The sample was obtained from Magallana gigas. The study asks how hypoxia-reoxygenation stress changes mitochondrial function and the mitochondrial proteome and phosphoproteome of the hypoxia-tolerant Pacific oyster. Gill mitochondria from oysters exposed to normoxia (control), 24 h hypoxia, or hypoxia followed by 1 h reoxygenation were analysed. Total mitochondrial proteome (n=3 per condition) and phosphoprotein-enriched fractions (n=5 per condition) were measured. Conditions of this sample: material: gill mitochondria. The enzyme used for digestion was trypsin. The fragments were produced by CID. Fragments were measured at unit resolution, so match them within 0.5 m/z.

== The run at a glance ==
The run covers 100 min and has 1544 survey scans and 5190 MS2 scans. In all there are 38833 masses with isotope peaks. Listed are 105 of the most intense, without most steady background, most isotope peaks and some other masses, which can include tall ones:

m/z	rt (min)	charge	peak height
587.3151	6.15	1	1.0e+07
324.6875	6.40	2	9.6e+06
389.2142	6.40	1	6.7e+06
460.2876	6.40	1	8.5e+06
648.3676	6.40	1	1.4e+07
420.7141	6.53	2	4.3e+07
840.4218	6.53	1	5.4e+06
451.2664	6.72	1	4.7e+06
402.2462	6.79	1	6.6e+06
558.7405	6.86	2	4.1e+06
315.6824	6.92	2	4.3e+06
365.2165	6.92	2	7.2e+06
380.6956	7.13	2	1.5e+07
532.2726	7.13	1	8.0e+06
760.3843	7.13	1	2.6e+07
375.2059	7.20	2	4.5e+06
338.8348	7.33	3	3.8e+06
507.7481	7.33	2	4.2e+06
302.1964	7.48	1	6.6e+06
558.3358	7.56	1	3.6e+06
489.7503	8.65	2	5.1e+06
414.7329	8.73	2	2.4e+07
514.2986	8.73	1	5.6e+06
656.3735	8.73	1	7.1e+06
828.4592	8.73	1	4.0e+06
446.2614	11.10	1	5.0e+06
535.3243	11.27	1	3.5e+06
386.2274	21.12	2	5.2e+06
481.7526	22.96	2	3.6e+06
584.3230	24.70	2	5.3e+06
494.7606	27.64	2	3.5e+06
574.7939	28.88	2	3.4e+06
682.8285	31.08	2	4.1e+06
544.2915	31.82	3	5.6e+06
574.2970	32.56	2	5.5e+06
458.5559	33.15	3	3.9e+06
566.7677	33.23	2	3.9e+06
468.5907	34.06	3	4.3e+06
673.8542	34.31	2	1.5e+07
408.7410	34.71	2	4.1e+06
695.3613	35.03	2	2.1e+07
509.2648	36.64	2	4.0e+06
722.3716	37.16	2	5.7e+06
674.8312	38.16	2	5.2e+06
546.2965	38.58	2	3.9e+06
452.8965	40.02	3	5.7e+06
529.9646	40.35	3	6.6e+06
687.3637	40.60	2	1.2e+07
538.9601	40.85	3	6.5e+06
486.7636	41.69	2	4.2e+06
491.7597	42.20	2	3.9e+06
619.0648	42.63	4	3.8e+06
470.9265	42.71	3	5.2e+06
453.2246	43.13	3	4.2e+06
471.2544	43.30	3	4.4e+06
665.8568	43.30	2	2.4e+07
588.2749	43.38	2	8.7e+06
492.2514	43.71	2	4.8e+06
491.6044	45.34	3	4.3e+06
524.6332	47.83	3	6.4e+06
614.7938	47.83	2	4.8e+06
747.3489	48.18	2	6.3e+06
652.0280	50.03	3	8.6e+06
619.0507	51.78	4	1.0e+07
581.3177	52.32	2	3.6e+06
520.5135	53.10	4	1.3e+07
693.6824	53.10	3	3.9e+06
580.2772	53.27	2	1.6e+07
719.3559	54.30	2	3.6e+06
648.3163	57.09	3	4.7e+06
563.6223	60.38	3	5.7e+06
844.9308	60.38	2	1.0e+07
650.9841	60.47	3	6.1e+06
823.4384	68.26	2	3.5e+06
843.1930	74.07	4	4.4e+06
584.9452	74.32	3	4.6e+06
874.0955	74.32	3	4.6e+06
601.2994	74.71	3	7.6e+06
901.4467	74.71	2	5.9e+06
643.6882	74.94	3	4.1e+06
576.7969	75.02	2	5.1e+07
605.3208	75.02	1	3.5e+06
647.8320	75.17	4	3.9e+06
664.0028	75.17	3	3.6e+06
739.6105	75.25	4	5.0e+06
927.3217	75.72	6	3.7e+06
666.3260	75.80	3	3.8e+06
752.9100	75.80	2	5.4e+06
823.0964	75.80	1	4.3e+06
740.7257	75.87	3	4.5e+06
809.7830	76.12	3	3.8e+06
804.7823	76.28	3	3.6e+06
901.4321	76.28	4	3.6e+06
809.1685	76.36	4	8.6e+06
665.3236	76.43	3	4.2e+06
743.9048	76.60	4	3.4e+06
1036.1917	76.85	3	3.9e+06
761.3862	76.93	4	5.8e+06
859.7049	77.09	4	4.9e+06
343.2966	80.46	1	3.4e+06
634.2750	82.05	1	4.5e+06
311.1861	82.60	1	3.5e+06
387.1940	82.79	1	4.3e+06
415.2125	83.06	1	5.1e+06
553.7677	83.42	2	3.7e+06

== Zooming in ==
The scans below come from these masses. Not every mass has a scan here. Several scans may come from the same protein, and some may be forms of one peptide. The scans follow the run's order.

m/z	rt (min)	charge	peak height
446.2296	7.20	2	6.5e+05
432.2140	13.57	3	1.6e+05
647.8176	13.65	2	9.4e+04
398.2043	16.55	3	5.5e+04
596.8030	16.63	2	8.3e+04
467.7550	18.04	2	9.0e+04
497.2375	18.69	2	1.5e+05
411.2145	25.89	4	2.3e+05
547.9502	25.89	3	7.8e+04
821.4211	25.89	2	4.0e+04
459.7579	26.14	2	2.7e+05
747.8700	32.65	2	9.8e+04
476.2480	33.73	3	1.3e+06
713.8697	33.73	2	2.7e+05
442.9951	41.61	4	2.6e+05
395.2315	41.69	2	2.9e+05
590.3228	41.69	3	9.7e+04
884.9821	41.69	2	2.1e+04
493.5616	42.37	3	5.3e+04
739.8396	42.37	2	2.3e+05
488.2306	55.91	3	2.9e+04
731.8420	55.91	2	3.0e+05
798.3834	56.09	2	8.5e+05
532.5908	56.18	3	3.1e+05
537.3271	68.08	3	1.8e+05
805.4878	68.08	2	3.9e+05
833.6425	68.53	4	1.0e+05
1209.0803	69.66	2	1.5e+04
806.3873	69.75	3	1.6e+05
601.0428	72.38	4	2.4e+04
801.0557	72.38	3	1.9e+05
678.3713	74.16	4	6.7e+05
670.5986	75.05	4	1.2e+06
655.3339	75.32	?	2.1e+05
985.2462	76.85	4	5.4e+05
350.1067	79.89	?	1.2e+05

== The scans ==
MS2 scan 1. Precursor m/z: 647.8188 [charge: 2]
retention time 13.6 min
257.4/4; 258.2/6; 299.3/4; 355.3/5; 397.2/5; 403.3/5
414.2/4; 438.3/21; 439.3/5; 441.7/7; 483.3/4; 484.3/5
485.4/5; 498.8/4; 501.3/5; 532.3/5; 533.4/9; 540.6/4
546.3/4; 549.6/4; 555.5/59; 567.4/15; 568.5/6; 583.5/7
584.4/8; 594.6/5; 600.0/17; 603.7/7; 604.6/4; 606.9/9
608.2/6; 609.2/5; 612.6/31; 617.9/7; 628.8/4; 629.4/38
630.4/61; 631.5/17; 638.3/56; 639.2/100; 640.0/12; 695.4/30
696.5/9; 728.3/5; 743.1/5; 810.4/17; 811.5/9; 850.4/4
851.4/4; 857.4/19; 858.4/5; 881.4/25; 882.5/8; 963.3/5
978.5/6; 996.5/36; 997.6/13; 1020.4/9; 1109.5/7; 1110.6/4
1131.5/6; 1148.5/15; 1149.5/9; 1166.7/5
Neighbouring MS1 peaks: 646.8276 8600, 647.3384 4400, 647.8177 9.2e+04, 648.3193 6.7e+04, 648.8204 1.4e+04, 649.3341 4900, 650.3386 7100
Fragment ions: {"438.3": "y3 +YQK", "567.4": "y4 +E", "695.4": "y5 +K", "810.4": "y6 +D", "881.4": "y7 +A", "996.5": "y8 +D", "498.8": "y8^2", "1109.5": "y9 +L", "555.5": "y9^2", "612.6": "y10^2 +N", "299.3": "b3 +ANL", "414.2": "b4 +D", "485.4": "b5 +A", "728.3": "b7 +DK", "857.4": "b8 +E", "1020.4": "b9 +Y", "1148.5": "b10 +Q", "258.2": "y2-NH3", "978.5": "y8-H2O", "397.2": "b4-NH3", "1131.5": "b10-NH3", "639.2": "precursor-H2O^2", "439.3": "y3 iso1", "568.5": "y4 iso1", "696.5": "y5 iso1", "811.5": "y6 iso1", "858.4": "b8 iso1", "882.5": "y7 iso1", "997.6": "y8 iso1", "1110.6": "y9 iso1", "1149.5": "b10 iso1"}
Rank 1: ANLDADKEYQK
Est. probability: 99%
Other possibilities: nothing close
From: Ras GTPase-activating-like protein IQGAP1 (A0A8W8HRH0, Magallana gigas)

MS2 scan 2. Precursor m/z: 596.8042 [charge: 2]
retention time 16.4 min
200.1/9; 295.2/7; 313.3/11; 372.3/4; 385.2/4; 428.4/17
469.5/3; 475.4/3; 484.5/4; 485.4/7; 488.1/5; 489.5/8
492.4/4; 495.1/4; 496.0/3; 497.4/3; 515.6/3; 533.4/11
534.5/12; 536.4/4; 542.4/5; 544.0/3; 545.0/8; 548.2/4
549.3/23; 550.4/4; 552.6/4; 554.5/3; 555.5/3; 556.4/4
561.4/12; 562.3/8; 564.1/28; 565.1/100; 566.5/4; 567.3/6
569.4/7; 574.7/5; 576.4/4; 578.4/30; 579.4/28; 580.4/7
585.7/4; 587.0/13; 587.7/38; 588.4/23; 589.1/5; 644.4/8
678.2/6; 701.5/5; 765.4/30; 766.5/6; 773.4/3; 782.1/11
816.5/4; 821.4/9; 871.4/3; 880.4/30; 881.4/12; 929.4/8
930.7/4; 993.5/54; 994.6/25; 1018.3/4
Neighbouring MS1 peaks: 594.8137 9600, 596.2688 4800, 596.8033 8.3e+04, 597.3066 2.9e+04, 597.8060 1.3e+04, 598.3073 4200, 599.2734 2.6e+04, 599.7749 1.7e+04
Fragment ions: {"492.4": "y4", "549.3": "y5 +G", "765.4": "y7 +SE", "880.4": "y8 +D", "993.5": "y9 +I", "561.4": "y10^2 +K", "200.1": "b2 +AK", "313.3": "b3 +I", "428.4": "b4 +D", "644.4": "b6 +SE", "701.5": "b7 +G", "295.2": "b3-H2O", "587.7": "precursor-H2O^2", "550.4": "y5 iso1", "766.5": "y7 iso1", "881.4": "y8 iso1", "994.6": "y9 iso1"}
Rank 1: AKIDSEGGLM(+15.99)R
Est. probability: 99%
Other possibilities: nothing close
From: Ras GTPase-activating-like protein IQGAP1 (A0A8W8HRH0, Magallana gigas)

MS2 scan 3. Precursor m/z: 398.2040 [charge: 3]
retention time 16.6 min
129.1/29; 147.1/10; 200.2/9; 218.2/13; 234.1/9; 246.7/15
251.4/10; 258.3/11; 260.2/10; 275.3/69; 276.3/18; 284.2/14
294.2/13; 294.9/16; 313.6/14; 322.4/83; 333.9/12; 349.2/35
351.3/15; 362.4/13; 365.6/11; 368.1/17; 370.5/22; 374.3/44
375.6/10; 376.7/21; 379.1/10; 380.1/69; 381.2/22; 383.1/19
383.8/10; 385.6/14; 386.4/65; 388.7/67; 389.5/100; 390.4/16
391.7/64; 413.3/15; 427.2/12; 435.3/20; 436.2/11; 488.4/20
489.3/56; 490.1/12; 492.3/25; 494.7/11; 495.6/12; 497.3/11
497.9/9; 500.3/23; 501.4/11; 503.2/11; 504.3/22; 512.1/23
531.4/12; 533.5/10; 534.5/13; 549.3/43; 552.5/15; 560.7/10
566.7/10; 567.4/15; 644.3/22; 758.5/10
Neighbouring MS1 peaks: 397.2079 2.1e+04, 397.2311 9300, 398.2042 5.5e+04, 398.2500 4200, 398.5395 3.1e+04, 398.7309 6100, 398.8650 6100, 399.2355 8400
The same neutral mass as scan 2, in a different charge state and at about the same time. Recurring here: that scan's b2, b6, y4 and y5.
Fragment ions: {"435.3": "y3 +LM(+15.99)R", "492.3": "y4 +G", "549.3": "y5 +G", "275.3": "y5^2", "200.2": "b2 +AK", "258.3": "b5^2 +IDS", "644.3": "b6 +E", "351.3": "b7^2 +G", "758.5": "b8 +G", "380.1": "b8^2", "322.4": "b6^2 or y2", "497.3": "y9^2 or b5-H2O"}
Rank 1: AKIDSEGGLM(+15.99)R
Est. probability: 99%
Other possibilities: nothing close
From: Ras GTPase-activating-like protein IQGAP1 (A0A8W8HRH0, Magallana gigas)

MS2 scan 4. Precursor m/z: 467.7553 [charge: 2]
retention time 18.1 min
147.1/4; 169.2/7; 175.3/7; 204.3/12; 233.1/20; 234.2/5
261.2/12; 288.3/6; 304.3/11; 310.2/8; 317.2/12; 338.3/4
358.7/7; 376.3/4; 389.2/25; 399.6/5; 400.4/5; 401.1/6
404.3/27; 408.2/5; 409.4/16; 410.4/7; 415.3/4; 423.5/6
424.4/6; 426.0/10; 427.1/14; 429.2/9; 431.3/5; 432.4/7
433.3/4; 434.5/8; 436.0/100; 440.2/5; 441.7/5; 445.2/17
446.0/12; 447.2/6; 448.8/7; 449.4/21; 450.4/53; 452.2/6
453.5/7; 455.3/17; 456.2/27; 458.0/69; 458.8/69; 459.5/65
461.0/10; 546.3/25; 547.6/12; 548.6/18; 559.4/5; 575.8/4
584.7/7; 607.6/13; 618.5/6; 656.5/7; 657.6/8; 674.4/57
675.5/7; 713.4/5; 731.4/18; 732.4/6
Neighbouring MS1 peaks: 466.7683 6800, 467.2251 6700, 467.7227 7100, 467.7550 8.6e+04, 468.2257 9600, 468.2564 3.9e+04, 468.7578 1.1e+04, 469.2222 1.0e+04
Fragment ions: {"147.1": "y1 +K", "204.3": "y2 +G", "317.2": "y3 +L", "445.2": "y4 +Q", "546.3": "y5 +T", "674.4": "y6 +Q", "261.2": "b2 +M(+15.99)L", "389.2": "b3 +Q", "731.4": "b6 +TQL", "713.4": "b6-H2O", "233.1": "a2", "458.8": "precursor-H2O^2", "675.5": "y6 iso1", "732.4": "b6 iso1"}
Rank 1: M(+15.99)LQTQLGK
Est. probability: 99%
Other possibilities: nothing close
From: Ras GTPase-activating-like protein IQGAP1 (A0A8W8HRH0, Magallana gigas)

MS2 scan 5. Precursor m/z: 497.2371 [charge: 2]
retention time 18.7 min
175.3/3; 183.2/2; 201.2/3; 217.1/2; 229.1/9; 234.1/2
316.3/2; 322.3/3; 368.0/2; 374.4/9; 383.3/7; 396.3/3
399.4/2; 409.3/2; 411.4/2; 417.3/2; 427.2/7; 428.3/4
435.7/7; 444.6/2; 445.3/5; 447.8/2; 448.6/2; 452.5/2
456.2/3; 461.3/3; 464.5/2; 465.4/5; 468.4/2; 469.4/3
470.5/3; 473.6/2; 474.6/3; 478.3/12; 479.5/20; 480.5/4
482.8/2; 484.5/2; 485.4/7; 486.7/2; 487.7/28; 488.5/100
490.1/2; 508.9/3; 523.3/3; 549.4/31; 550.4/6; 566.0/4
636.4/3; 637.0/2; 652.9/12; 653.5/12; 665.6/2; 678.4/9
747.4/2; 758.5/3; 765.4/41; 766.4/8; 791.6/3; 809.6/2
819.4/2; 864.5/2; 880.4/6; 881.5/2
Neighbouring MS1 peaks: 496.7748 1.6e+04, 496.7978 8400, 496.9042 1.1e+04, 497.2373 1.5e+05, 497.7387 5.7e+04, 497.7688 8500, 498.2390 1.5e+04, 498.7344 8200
Against scan 2, the neutral mass is about 199.13 Da lighter. Shared peaks include scan 2's y5, y7 and y8. Moved by the same mass: that scan's b4 to 229.1 (b2 here), b6 to 445.3 (b4 here).
Fragment ions: {"175.3": "y1 +R", "322.3": "y2 +M(+15.99)", "549.4": "y5 +GGL", "678.4": "y6 +E", "765.4": "y7 +S", "383.3": "y7^2", "880.4": "y8 +D", "229.1": "b2 +ID", "316.3": "b3 +S", "445.3": "b4 +E", "819.4": "b8", "747.4": "y7-H2O", "374.4": "y7-H2O^2", "427.2": "b4-H2O", "201.2": "a2", "488.5": "precursor-H2O^2", "550.4": "y5 iso1", "766.4": "y7 iso1", "881.5": "y8 iso1"}
Rank 1: IDSEGGLM(+15.99)R
Est. probability: 99%
Other possibilities: nothing close
From: Ras GTPase-activating-like protein IQGAP1 (A0A8W8HRH0, Magallana gigas)

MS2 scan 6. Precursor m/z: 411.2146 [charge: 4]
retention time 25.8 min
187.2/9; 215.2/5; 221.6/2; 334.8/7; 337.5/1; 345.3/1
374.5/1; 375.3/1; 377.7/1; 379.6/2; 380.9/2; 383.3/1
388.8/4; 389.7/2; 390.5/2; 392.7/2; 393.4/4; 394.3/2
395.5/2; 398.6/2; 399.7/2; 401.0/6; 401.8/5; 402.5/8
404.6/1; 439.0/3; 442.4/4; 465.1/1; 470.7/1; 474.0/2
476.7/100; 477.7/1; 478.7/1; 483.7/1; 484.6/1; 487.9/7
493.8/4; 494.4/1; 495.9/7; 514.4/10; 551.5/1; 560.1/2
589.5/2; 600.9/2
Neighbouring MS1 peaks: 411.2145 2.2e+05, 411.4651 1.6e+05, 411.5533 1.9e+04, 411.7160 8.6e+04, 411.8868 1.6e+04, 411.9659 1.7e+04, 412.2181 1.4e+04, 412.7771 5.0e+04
Fragment ions: {"442.4": "y4", "476.7": "y12^3", "514.4": "y13^3 +L", "215.2": "b2 +TL", "487.9": "b8^2", "600.9": "b10^2 +PE", "187.2": "a2"}
Rank 1: TLIHNEEHPEPAVR
Est. probability: 99%
Other possibilities: nothing close
From: V-type proton ATPase subunit a (A0A8W8MP18, Magallana gigas)

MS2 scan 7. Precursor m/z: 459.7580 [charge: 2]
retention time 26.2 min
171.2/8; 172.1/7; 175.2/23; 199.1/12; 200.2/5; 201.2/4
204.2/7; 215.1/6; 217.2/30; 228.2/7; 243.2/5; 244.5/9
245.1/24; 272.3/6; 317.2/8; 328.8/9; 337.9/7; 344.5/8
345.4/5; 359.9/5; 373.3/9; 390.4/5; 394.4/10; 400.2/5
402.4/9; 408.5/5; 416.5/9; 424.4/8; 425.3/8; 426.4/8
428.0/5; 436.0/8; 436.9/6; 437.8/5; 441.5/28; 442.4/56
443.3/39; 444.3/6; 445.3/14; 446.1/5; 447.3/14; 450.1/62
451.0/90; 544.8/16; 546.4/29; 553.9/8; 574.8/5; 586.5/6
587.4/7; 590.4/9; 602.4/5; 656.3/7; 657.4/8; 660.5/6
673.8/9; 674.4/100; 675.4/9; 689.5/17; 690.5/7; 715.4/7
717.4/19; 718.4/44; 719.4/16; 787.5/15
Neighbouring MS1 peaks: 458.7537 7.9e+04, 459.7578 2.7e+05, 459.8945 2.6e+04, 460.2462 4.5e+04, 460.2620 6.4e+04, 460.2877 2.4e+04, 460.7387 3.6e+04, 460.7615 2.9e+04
Compared with scan 4, this peptide measures about 15.99 Da lighter. Shared peaks include that scan's y2, y3, y4, y5 and y6. Moved by the same mass: scan 4's b2 to 245.1, b3 to 373.3, b6 to 715.4.
Fragment ions: {"204.2": "y2 +GK", "317.2": "y3 +L", "445.3": "y4 +Q", "546.4": "y5 +T", "674.4": "y6 +Q", "787.5": "y7 +L", "394.4": "y7^2", "245.1": "b2 +ML", "373.3": "b3 +Q", "602.4": "b5 +TQ", "715.4": "b6 +L", "656.3": "y6-H2O", "657.4": "y6-NH3", "217.2": "a2", "451.0": "precursor-H2O^2", "446.1": "y4 iso1", "675.4": "y6 iso1"}
Rank 1: MLQTQLGK
Est. probability: 99%
Other possibilities: nothing close
From: Ras GTPase-activating-like protein IQGAP1 (A0A8W8HRH0, Magallana gigas)

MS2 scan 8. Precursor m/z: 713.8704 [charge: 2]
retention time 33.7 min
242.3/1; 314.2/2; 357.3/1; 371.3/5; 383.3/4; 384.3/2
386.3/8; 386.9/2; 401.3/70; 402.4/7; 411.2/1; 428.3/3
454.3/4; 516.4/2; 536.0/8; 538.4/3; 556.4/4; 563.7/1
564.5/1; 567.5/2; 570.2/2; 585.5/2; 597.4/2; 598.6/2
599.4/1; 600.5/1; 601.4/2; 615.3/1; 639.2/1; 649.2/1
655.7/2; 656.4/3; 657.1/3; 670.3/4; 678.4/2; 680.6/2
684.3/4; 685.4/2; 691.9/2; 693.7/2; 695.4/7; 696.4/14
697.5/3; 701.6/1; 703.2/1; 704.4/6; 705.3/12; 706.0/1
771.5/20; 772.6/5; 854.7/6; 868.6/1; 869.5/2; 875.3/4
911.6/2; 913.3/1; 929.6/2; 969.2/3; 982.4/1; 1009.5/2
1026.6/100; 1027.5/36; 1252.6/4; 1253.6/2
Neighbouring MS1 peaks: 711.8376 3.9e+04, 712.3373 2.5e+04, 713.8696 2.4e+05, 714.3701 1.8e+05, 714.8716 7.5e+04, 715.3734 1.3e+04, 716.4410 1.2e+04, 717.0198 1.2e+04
Fragment ions: {"401.3": "y3 +PER", "771.5": "y6 +VRD", "386.3": "y6^2", "536.0": "y9^2 +AID", "428.3": "b4", "656.4": "b6 +ID", "911.6": "b8 +VR", "1026.6": "b9 +D", "1252.6": "b11 +PE", "383.3": "y3-H2O", "1009.5": "b9-NH3", "705.3": "precursor-H2O^2", "402.4": "y3 iso1", "772.6": "y6 iso1", "1027.5": "b9 iso1", "1253.6": "b11 iso1"}
Rank 1: INEAIDVRDPER
Est. probability: 98%
Other possibilities: nothing close
From: Ras GTPase-activating-like protein IQGAP1 (A0A8W8HRH0, Magallana gigas)

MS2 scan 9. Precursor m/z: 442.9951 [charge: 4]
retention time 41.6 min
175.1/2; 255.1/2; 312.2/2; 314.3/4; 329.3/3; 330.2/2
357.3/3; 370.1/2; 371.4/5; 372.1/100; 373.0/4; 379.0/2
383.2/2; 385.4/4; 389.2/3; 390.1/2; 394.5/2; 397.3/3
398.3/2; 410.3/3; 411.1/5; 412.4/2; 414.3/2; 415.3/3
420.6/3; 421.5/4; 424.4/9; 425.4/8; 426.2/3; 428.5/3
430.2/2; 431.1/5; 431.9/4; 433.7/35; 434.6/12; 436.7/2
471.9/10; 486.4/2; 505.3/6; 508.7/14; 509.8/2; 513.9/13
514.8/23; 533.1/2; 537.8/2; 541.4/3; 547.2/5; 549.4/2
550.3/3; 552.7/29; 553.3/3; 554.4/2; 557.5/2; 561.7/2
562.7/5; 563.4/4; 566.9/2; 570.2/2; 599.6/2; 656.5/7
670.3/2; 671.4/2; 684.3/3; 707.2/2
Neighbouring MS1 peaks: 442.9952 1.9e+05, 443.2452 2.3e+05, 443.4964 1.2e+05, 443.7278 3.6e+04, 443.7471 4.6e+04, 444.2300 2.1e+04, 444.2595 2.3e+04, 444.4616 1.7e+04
Fragment ions: {"471.9": "y12^3", "514.8": "y13^3 +E", "552.7": "y14^3 +N", "357.3": "b3 +INE", "541.4": "b5 +AI", "656.5": "b6 +D", "513.9": "b9^2 +VRD", "508.7": "y13-H2O^3", "372.1": "y9^3 or y6^2"}
Rank 1: INEAIDVRDPERTLK
Est. probability: 99%
Other possibilities: nothing close
From: Ras GTPase-activating-like protein IQGAP1 (A0A8W8HRH0, Magallana gigas)

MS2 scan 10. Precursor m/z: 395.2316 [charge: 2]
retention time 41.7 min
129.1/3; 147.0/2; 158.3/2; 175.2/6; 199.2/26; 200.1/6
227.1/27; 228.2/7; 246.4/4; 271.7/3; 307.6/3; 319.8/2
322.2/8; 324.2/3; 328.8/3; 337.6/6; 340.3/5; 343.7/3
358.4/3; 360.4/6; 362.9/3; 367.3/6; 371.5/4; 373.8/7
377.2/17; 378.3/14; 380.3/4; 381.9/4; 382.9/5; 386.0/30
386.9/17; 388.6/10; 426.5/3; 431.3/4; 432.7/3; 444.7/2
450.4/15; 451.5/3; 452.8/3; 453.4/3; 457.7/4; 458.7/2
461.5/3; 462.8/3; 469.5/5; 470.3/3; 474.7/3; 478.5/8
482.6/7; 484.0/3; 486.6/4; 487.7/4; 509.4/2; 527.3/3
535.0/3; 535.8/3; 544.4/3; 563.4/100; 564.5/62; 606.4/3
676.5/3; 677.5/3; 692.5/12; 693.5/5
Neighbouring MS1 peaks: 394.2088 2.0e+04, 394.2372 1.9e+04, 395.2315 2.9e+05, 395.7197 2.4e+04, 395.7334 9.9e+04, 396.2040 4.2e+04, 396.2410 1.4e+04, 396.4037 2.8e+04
Fragment ions: {"147.0": "y1 +K", "563.4": "y5", "227.1": "b2 +LL", "199.2": "a2", "386.0": "precursor-H2O^2"}
Rank 1: LLGMEVK
Est. probability: 85%
Other possibilities: nothing close
From: Ras GTPase-activating-like protein IQGAP1 (A0A8W8HRH0, Magallana gigas)

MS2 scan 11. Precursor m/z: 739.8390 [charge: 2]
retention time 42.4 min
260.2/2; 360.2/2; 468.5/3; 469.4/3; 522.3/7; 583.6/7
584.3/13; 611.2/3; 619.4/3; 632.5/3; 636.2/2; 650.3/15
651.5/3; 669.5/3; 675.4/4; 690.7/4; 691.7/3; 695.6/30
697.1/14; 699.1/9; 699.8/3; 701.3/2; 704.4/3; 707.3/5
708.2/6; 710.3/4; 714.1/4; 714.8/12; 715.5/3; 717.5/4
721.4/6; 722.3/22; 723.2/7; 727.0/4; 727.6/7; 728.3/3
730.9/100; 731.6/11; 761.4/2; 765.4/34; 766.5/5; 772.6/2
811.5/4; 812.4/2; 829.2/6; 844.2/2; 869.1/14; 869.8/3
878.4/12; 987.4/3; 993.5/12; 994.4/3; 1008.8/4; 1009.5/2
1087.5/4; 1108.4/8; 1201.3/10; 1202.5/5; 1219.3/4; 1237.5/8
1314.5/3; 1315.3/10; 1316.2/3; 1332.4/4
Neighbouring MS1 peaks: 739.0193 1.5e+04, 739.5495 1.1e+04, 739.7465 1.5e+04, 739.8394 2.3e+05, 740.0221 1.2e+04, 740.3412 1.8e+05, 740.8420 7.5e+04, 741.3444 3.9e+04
Fragment ions: {"260.2": "y2 +IK", "522.3": "y4 +M(+15.99)D", "650.3": "y5 +Q", "765.4": "y6 +D", "878.4": "y7 +L", "993.5": "y8 +D", "1108.4": "y9 +D", "1237.5": "y10 +E", "619.4": "y10^2", "829.2": "b7", "584.3": "b5-NH3", "1087.5": "b9-NH3", "1201.3": "b10-H2O", "1314.5": "b11-H2O", "730.9": "precursor-H2O^2", "651.5": "y5 iso1", "766.5": "y6 iso1", "994.4": "y8 iso1"}
Rank 1: QLEDDLDQM(+15.99)DIK
Est. probability: 99%
Other possibilities: nothing close
From: Ras GTPase-activating-like protein IQGAP1 (A0A8W8HRH0, Magallana gigas)

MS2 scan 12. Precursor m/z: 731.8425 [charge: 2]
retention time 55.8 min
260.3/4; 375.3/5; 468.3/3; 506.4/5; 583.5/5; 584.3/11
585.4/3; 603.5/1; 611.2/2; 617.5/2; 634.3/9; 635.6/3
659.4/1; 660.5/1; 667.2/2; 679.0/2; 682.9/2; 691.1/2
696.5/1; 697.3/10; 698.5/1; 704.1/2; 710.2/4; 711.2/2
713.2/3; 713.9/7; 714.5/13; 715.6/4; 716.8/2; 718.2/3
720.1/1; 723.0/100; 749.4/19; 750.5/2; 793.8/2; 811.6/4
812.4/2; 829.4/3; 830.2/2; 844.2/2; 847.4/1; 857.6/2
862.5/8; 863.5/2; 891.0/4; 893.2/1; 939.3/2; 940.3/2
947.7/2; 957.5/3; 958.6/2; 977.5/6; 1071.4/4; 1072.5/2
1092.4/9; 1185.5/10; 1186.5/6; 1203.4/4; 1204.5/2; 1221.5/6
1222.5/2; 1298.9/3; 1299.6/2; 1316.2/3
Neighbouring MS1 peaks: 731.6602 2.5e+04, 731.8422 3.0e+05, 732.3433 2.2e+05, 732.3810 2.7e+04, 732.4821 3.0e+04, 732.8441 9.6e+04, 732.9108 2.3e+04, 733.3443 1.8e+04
Relative to scan 11, this peptide measures about 15.99 Da lighter. Recurring here: scan 11's b7 and y2. Shifted by that mass: scan 11's y4 to 506.4, y5 to 634.3, y6 to 749.4, y7 to 862.5, y8 to 977.5.
Fragment ions: {"260.3": "y2 +IK", "506.4": "y4 +MD", "634.3": "y5 +Q", "749.4": "y6 +D", "862.5": "y7 +L", "977.5": "y8 +D", "1092.4": "y9 +D", "1221.5": "y10 +E", "714.5": "b6", "829.4": "b7 +D", "957.5": "b8 +Q", "468.3": "b4-H2O", "584.3": "b5-NH3", "697.3": "b6-NH3", "1071.4": "b9-NH3", "1185.5": "b10-H2O", "1299.6": "b11-NH3", "723.0": "precursor-H2O^2", "585.4": "b5-NH3 iso1", "698.5": "b6-NH3 iso1", "715.6": "b6 iso1", "750.5": "y6 iso1", "830.2": "b7 iso1", "863.5": "y7 iso1", "1072.5": "b9-NH3 iso1", "1222.5": "y10 iso1"}
Rank 1: QLEDDLDQMDIK
Est. probability: 99%
Other possibilities: nothing close
From: Ras GTPase-activating-like protein IQGAP1 (A0A8W8HRH0, Magallana gigas)

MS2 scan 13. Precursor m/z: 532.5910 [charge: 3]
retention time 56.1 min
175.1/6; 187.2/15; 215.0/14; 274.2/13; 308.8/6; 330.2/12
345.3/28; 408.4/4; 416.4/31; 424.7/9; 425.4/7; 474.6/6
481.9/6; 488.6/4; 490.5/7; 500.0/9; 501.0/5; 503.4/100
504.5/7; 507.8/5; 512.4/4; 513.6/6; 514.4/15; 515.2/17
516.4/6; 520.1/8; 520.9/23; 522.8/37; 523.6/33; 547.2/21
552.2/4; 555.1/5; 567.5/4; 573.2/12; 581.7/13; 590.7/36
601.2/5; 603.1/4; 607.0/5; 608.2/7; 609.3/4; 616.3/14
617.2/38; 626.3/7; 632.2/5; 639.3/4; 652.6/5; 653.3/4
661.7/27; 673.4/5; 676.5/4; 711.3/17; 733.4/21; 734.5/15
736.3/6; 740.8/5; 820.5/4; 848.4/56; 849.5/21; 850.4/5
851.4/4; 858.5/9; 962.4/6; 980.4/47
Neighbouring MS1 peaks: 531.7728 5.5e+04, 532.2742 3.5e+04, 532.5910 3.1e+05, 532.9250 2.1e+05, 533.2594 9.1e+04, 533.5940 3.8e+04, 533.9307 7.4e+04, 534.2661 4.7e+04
Fragment ions: {"175.1": "y1 +R", "274.2": "y2 +V", "345.3": "y3 +A", "416.4": "y4 +A", "503.4": "y5 +S", "616.3": "y6 +I", "308.8": "y6^2", "512.4": "y9^2 +YDE", "573.2": "b5", "736.3": "b6 +Y", "980.4": "b8 +DE", "547.2": "b9^2 +I", "590.7": "b10^2 +S", "661.7": "b12^2 +AA", "711.3": "b13^2 +V", "962.4": "b8-H2O", "504.5": "y5 iso1"}
Rank 1: QSELDYDEISAAVR
Est. probability: 99%
Other possibilities: nothing close
From: Ras GTPase-activating-like protein IQGAP1 (A0A8W8HRH0, Magallana gigas)

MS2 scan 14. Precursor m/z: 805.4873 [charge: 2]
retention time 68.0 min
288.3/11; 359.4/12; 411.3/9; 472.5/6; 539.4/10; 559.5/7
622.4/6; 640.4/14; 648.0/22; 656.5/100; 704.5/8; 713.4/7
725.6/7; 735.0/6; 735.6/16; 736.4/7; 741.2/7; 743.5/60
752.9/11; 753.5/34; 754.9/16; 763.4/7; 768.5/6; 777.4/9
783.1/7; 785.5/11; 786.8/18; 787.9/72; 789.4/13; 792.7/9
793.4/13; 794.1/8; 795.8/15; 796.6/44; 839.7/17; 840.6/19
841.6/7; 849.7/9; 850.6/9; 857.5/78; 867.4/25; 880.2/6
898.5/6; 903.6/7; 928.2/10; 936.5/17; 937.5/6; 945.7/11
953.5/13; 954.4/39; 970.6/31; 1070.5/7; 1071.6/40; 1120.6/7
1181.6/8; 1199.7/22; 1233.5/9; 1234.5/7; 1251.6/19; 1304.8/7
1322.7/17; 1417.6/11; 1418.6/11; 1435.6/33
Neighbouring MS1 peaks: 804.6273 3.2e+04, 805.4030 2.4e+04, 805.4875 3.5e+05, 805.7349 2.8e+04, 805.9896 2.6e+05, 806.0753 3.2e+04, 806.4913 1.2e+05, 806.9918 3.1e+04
Fragment ions: {"288.3": "y2 +IR", "359.4": "y3 +A", "472.5": "y4 +L", "559.5": "y5 +S", "656.5": "y6 +P", "743.5": "y7 +S", "857.5": "y8 +N", "970.6": "y9 +L", "1071.6": "y10 +T", "1199.7": "y11 +Q", "713.4": "y13^2 +IL", "411.3": "b4", "539.4": "b5 +Q", "640.4": "b6 +T", "753.5": "b7 +L", "954.4": "b9 +NS", "1251.6": "b12 +PSL", "1322.7": "b13 +A", "953.5": "y9-NH3", "1181.6": "y11-H2O", "648.0": "y12-H2O^2", "704.5": "y13-H2O^2", "622.4": "b6-H2O", "735.6": "b7-H2O", "850.6": "b8-NH3", "936.5": "b9-H2O", "1120.6": "b11-H2O", "1304.8": "b13-H2O", "796.6": "precursor-H2O^2"}
Rank 1: ALILQTLNSPSLAIR
Est. probability: 99%
Other possibilities: nothing close
From: Ras GTPase-activating-like protein IQGAP1 (A0A8W8HRH0, Magallana gigas)

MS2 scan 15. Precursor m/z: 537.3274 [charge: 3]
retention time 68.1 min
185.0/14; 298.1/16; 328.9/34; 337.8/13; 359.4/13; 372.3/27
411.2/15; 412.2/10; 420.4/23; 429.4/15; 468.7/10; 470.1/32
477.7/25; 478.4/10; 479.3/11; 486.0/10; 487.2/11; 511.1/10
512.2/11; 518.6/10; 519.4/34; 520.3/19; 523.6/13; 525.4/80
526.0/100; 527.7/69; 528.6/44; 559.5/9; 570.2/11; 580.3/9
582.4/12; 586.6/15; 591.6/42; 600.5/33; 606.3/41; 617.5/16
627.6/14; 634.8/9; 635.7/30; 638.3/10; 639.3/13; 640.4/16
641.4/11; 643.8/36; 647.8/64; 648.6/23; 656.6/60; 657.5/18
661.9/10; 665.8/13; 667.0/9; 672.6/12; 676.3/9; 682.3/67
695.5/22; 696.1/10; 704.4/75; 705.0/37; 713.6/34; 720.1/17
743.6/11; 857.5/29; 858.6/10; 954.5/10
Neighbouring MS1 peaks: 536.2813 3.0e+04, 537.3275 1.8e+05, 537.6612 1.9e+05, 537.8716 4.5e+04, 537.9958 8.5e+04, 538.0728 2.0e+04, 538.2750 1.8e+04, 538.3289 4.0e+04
Same neutral mass as scan 14, at another charge and at about the same time. Shared peaks include scan 14's b4, b6, b9, y3, y5, y7, y8 and y13^2.
Fragment ions: {"359.4": "y3 +AIR", "559.5": "y5 +SL", "328.9": "y6^2 +P", "743.6": "y7 +S", "372.3": "y7^2", "857.5": "y8 +N", "429.4": "y8^2", "486.0": "y9^2 +L", "600.5": "y11^2 +QT", "713.6": "y13^2 +IL", "185.0": "b2 +AL", "298.1": "b3 +I", "411.2": "b4 +L", "640.4": "b6 +QT", "954.5": "b9 +LNS", "661.9": "b13^2", "617.5": "b12-H2O^2", "656.6": "y6 or y12^2", "858.6": "y8 iso1"}
Rank 1: ALILQTLNSPSLAIR
Est. probability: 99%
Other possibilities: nothing close
From: Ras GTPase-activating-like protein IQGAP1 (A0A8W8HRH0, Magallana gigas)

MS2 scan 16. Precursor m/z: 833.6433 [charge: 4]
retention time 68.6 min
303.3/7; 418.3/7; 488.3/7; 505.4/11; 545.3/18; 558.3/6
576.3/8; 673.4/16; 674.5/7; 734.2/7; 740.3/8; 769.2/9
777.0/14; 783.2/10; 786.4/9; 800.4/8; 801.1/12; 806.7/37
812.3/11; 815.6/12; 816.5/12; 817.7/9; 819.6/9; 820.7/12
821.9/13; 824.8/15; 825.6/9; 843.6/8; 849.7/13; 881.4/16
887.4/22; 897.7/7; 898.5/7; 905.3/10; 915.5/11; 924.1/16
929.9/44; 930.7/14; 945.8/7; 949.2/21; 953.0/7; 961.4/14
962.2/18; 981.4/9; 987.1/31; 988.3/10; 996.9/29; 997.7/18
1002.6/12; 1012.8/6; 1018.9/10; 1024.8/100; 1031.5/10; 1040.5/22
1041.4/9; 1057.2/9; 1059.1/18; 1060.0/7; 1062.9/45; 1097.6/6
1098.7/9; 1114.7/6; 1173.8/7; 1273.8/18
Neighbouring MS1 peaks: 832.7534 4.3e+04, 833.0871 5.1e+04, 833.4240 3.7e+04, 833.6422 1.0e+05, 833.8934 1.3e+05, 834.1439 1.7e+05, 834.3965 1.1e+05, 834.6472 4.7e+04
Fragment ions: {"488.3": "y4", "545.3": "y5 +G", "673.4": "y6 +Q", "786.4": "y7 +I", "915.5": "y8 +E", "1114.7": "y10 +QA", "843.6": "y15^2", "881.4": "b15^2", "945.8": "b16^2 +E", "1002.6": "b17^2 +L", "1059.1": "b18^2 +L", "740.3": "b19^3 +T", "1173.8": "b20^2 +Q", "806.7": "b21^3 +A", "1273.8": "b22^2 +E", "849.7": "b22^3", "887.4": "b23^3 +I", "929.9": "b24^3 +Q", "987.1": "b26^3 +GN", "1024.8": "b27^3 +I", "1062.9": "b28^3 +N", "1097.6": "y10-NH3", "674.5": "y6 iso1"}
Rank 1: NKSM(+15.99)DPENAEHDVYDELLTQAEIQGNINK
Est. probability: 98%
Other possibilities: nothing close
From: Ras GTPase-activating-like protein IQGAP1 (A0A8W8HRH0, Magallana gigas)

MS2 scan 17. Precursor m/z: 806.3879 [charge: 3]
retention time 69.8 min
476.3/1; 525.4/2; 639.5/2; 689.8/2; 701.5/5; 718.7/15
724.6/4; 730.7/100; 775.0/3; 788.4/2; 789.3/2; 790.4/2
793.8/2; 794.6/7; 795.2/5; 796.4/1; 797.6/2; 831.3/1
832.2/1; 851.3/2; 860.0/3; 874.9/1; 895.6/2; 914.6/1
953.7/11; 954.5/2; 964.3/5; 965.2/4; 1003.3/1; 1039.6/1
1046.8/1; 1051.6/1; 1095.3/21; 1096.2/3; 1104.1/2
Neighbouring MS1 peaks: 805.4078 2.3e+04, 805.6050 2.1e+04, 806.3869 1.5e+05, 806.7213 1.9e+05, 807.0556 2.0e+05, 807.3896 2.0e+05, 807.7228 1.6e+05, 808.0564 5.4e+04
Fragment ions: {"689.8": "y11^2", "718.7": "y12^2 +G", "775.0": "y13^2 +L", "953.7": "y16^2 +DEL", "1095.3": "y19^2 +PSV", "730.7": "y19^3"}
Rank 1: EVPSVDELLGTDLPEDEEM(+15.99)RK
Est. probability: 99%
Other possibilities: nothing close
From: Ras GTPase-activating-like protein IQGAP1 (A0A8W8HRH0, Magallana gigas)

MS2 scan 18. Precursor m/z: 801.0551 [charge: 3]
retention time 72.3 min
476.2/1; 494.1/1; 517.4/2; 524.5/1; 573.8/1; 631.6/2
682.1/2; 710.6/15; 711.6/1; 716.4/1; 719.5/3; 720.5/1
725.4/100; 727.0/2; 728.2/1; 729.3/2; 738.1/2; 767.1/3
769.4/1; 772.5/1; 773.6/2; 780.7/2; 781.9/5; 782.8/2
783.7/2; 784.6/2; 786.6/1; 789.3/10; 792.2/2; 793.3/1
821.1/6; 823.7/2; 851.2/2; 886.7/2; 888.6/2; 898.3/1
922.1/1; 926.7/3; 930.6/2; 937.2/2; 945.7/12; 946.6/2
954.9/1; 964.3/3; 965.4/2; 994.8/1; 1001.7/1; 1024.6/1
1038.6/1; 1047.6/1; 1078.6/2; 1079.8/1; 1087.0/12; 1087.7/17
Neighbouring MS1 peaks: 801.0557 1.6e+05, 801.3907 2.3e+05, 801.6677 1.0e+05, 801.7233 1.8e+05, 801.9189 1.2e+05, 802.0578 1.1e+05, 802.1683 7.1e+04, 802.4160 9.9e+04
Compared with scan 17, the neutral mass is about 16.00 Da lighter. Moved by the same mass, divided by the ion's charge: scan 17's y11^2 to 682.1, y12^2 to 710.6, y13^2 to 767.1, y16^2 to 945.7, y19^2 to 1087.0.
Fragment ions: {"682.1": "y11^2", "710.6": "y12^2 +G", "767.1": "y13^2 +L", "823.7": "y14^2 +L", "945.7": "y16^2 +DE", "1087.0": "y19^2 +PSV", "725.4": "y19^3", "789.3": "y6-H2O or b15-H2O^2"}
Rank 1: EVPSVDELLGTDLPEDEEMRK
Est. probability: 99%
Other possibilities: nothing close
From: Ras GTPase-activating-like protein IQGAP1 (A0A8W8HRH0, Magallana gigas)

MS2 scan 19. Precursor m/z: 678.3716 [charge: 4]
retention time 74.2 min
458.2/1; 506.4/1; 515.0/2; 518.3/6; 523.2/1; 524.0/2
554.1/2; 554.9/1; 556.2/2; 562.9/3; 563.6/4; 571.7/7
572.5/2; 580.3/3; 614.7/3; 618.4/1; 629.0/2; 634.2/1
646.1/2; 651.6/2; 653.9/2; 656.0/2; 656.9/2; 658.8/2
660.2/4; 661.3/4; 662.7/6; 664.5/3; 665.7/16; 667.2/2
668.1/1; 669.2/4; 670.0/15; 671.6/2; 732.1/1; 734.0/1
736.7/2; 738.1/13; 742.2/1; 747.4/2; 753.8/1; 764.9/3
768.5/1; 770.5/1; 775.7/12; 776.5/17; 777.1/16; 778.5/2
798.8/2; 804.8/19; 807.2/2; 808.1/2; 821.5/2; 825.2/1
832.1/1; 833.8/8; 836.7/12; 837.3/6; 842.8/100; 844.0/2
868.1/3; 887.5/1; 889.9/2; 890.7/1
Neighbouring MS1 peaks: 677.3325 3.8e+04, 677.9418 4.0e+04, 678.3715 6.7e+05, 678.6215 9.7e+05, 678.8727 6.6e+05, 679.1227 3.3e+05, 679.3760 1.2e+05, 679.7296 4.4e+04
Fragment ions: {"776.5": "y13^2", "833.8": "y14^2 +N", "889.9": "y15^2 +L", "738.1": "y18^3 +REM(+15.99)", "775.7": "y19^3 +L", "804.8": "y20^3 +S", "842.8": "y21^3 +N", "629.0": "b11^2"}
Rank 1: GQNSLREM(+15.99)LNPLIIEVIEDKNLR
Est. probability: 99%
Other possibilities: nothing close
From: Ras GTPase-activating-like protein IQGAP1 (A0A8W8HRH0, Magallana gigas)

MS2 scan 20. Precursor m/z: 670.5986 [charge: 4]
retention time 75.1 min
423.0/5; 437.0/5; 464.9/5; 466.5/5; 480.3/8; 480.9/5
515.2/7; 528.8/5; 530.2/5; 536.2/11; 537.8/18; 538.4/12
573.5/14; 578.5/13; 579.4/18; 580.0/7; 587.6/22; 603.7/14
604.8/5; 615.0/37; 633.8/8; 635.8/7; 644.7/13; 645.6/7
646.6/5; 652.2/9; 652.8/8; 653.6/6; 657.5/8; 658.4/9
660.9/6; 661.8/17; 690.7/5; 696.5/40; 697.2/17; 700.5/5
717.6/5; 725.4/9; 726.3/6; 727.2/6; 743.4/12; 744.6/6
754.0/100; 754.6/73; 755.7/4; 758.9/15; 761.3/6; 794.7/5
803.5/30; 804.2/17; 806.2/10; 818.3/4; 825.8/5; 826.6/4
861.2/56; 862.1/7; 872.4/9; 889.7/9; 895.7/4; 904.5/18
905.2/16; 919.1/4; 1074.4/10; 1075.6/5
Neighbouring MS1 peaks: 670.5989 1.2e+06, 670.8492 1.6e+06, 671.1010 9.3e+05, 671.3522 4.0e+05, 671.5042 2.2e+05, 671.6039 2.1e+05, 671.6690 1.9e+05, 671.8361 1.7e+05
Fragment ions: {"657.5": "y5", "579.4": "y9^2", "615.0": "y10^2 +A", "696.5": "y11^2 +Y", "754.0": "y12^2 +D", "803.5": "y13^2 +V", "536.2": "y13^3", "861.2": "y14^2 +D", "904.5": "y15^2 +S", "603.7": "y15^3", "725.4": "b6", "872.4": "b7 +F", "1074.4": "b9 +SD", "537.8": "b9^2", "587.6": "b10^2 +V", "644.7": "b11^2 +D", "1075.6": "b9 iso1"}
Rank 1: FVHLLDFSDVDYAEEIELQKIR
Est. probability: 99%
Other possibilities: nothing close
From: Ras GTPase-activating-like protein IQGAP1 (A0A8W8HRH0, Magallana gigas)

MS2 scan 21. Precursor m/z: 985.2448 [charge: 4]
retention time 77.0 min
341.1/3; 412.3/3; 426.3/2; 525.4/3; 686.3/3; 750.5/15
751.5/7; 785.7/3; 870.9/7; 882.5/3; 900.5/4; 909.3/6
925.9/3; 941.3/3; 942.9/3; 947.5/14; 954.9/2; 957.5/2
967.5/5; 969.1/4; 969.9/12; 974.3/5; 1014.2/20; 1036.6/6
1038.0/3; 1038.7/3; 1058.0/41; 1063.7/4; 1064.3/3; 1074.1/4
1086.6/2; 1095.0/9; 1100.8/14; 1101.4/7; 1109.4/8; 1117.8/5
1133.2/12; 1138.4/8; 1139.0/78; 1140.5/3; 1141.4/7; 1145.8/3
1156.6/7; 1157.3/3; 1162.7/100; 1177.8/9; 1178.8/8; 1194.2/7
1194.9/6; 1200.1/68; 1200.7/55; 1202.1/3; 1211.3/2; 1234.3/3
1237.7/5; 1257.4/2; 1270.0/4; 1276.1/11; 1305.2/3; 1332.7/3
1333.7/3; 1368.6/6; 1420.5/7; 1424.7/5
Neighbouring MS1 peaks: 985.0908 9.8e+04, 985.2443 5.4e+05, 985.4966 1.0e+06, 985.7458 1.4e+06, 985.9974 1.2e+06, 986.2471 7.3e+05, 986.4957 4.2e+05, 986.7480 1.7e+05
Fragment ions: {"1038.0": "y18^2", "1177.8": "y21^2 +HAA", "1234.3": "y22^2 +L", "1305.2": "y24^2 +AA", "947.5": "y26^3 +DD", "1014.2": "y28^3 +TV", "1162.7": "y32^3", "1200.1": "y33^3 +L", "1276.1": "y36^3 +GGI", "341.1": "b4", "525.4": "b6 +LA", "882.5": "b9-NH3", "750.5": "y6 or b8-H2O", "1095.0": "y30-NH3^3 or y30-H2O^3", "1100.8": "y30^3 or y20-NH3^2", "1139.0": "b33^3 or y31^3"}
Rank 1: IGGILANEMTVDDAALHAAIIAINEAIDKEDPEETM(+15.99)K
Est. probability: 98%
Other possibilities: nothing close
From: Ras GTPase-activating-like protein IQGAP1 (A0A8W8HRH0, Magallana gigas)

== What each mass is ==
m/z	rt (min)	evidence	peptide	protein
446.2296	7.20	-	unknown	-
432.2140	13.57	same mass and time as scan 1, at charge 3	ANLDADKEYQK	Ras GTPase-activating-like protein IQGAP1 (A0A8W8HRH0)
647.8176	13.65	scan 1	ANLDADKEYQK	Ras GTPase-activating-like protein IQGAP1 (A0A8W8HRH0)
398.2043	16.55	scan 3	AKIDSEGGLM(+15.99)R	Ras GTPase-activating-like protein IQGAP1 (A0A8W8HRH0)
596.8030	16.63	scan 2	AKIDSEGGLM(+15.99)R	Ras GTPase-activating-like protein IQGAP1 (A0A8W8HRH0)
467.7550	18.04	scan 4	M(+15.99)LQTQLGK	Ras GTPase-activating-like protein IQGAP1 (A0A8W8HRH0)
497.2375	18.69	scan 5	IDSEGGLM(+15.99)R	Ras GTPase-activating-like protein IQGAP1 (A0A8W8HRH0)
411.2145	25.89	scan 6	TLIHNEEHPEPAVR	V-type proton ATPase subunit a (A0A8W8MP18)
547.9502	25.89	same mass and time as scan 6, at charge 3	TLIHNEEHPEPAVR	V-type proton ATPase subunit a (A0A8W8MP18)
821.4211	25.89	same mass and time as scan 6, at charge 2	TLIHNEEHPEPAVR	V-type proton ATPase subunit a (A0A8W8MP18)
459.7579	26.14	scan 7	MLQTQLGK	Ras GTPase-activating-like protein IQGAP1 (A0A8W8HRH0)
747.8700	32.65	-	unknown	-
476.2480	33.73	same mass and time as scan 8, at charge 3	INEAIDVRDPER	Ras GTPase-activating-like protein IQGAP1 (A0A8W8HRH0)
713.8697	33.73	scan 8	INEAIDVRDPER	Ras GTPase-activating-like protein IQGAP1 (A0A8W8HRH0)
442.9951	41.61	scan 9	INEAIDVRDPERTLK	Ras GTPase-activating-like protein IQGAP1 (A0A8W8HRH0)
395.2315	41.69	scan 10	LLGMEVK	Ras GTPase-activating-like protein IQGAP1 (A0A8W8HRH0)
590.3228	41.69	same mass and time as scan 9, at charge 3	INEAIDVRDPERTLK	Ras GTPase-activating-like protein IQGAP1 (A0A8W8HRH0)
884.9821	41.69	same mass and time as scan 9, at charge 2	INEAIDVRDPERTLK	Ras GTPase-activating-like protein IQGAP1 (A0A8W8HRH0)
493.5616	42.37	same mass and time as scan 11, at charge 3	QLEDDLDQM(+15.99)DIK	Ras GTPase-activating-like protein IQGAP1 (A0A8W8HRH0)
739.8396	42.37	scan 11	QLEDDLDQM(+15.99)DIK	Ras GTPase-activating-like protein IQGAP1 (A0A8W8HRH0)
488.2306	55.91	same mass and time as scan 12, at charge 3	QLEDDLDQMDIK	Ras GTPase-activating-like protein IQGAP1 (A0A8W8HRH0)
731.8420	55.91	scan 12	QLEDDLDQMDIK	Ras GTPase-activating-like protein IQGAP1 (A0A8W8HRH0)
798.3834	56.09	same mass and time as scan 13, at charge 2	QSELDYDEISAAVR	Ras GTPase-activating-like protein IQGAP1 (A0A8W8HRH0)
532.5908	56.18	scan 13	QSELDYDEISAAVR	Ras GTPase-activating-like protein IQGAP1 (A0A8W8HRH0)
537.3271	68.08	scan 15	ALILQTLNSPSLAIR	Ras GTPase-activating-like protein IQGAP1 (A0A8W8HRH0)
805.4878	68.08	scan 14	ALILQTLNSPSLAIR	Ras GTPase-activating-like protein IQGAP1 (A0A8W8HRH0)
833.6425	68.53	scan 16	NKSM(+15.99)DPENAEHDVYDELLTQAEIQGNINK	Ras GTPase-activating-like protein IQGAP1 (A0A8W8HRH0)
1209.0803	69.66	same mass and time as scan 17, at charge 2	EVPSVDELLGTDLPEDEEM(+15.99)RK	Ras GTPase-activating-like protein IQGAP1 (A0A8W8HRH0)
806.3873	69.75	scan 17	EVPSVDELLGTDLPEDEEM(+15.99)RK	Ras GTPase-activating-like protein IQGAP1 (A0A8W8HRH0)
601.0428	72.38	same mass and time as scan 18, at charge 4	EVPSVDELLGTDLPEDEEMRK	Ras GTPase-activating-like protein IQGAP1 (A0A8W8HRH0)
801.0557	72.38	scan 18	EVPSVDELLGTDLPEDEEMRK	Ras GTPase-activating-like protein IQGAP1 (A0A8W8HRH0)
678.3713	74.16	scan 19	GQNSLREM(+15.99)LNPLIIEVIEDKNLR	Ras GTPase-activating-like protein IQGAP1 (A0A8W8HRH0)
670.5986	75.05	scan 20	FVHLLDFSDVDYAEEIELQKIR	Ras GTPase-activating-like protein IQGAP1 (A0A8W8HRH0)
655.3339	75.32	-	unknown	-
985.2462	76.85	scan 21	IGGILANEMTVDDAALHAAIIAINEAIDKEDPEETM(+15.99)K	Ras GTPase-activating-like protein IQGAP1 (A0A8W8HRH0)
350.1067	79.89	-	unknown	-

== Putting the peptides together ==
- Scans 1, 2, 3, 4, 5, 7, 8, 9, 10, 11, 12, 13, 14, 15, 16, 17, 18, 19, 20 and 21: 15 peptides of Ras GTPase-activating-like protein IQGAP1 (A0A8W8HRH0, Magallana gigas). These scans cover residues 198-234, 271-299, 319-333, 377-387, 440-453, 461-475, 870-891, 903-914, 1055-1077, 1324-1352, 1426-1436 and 1606-1612 of its 1658 residues.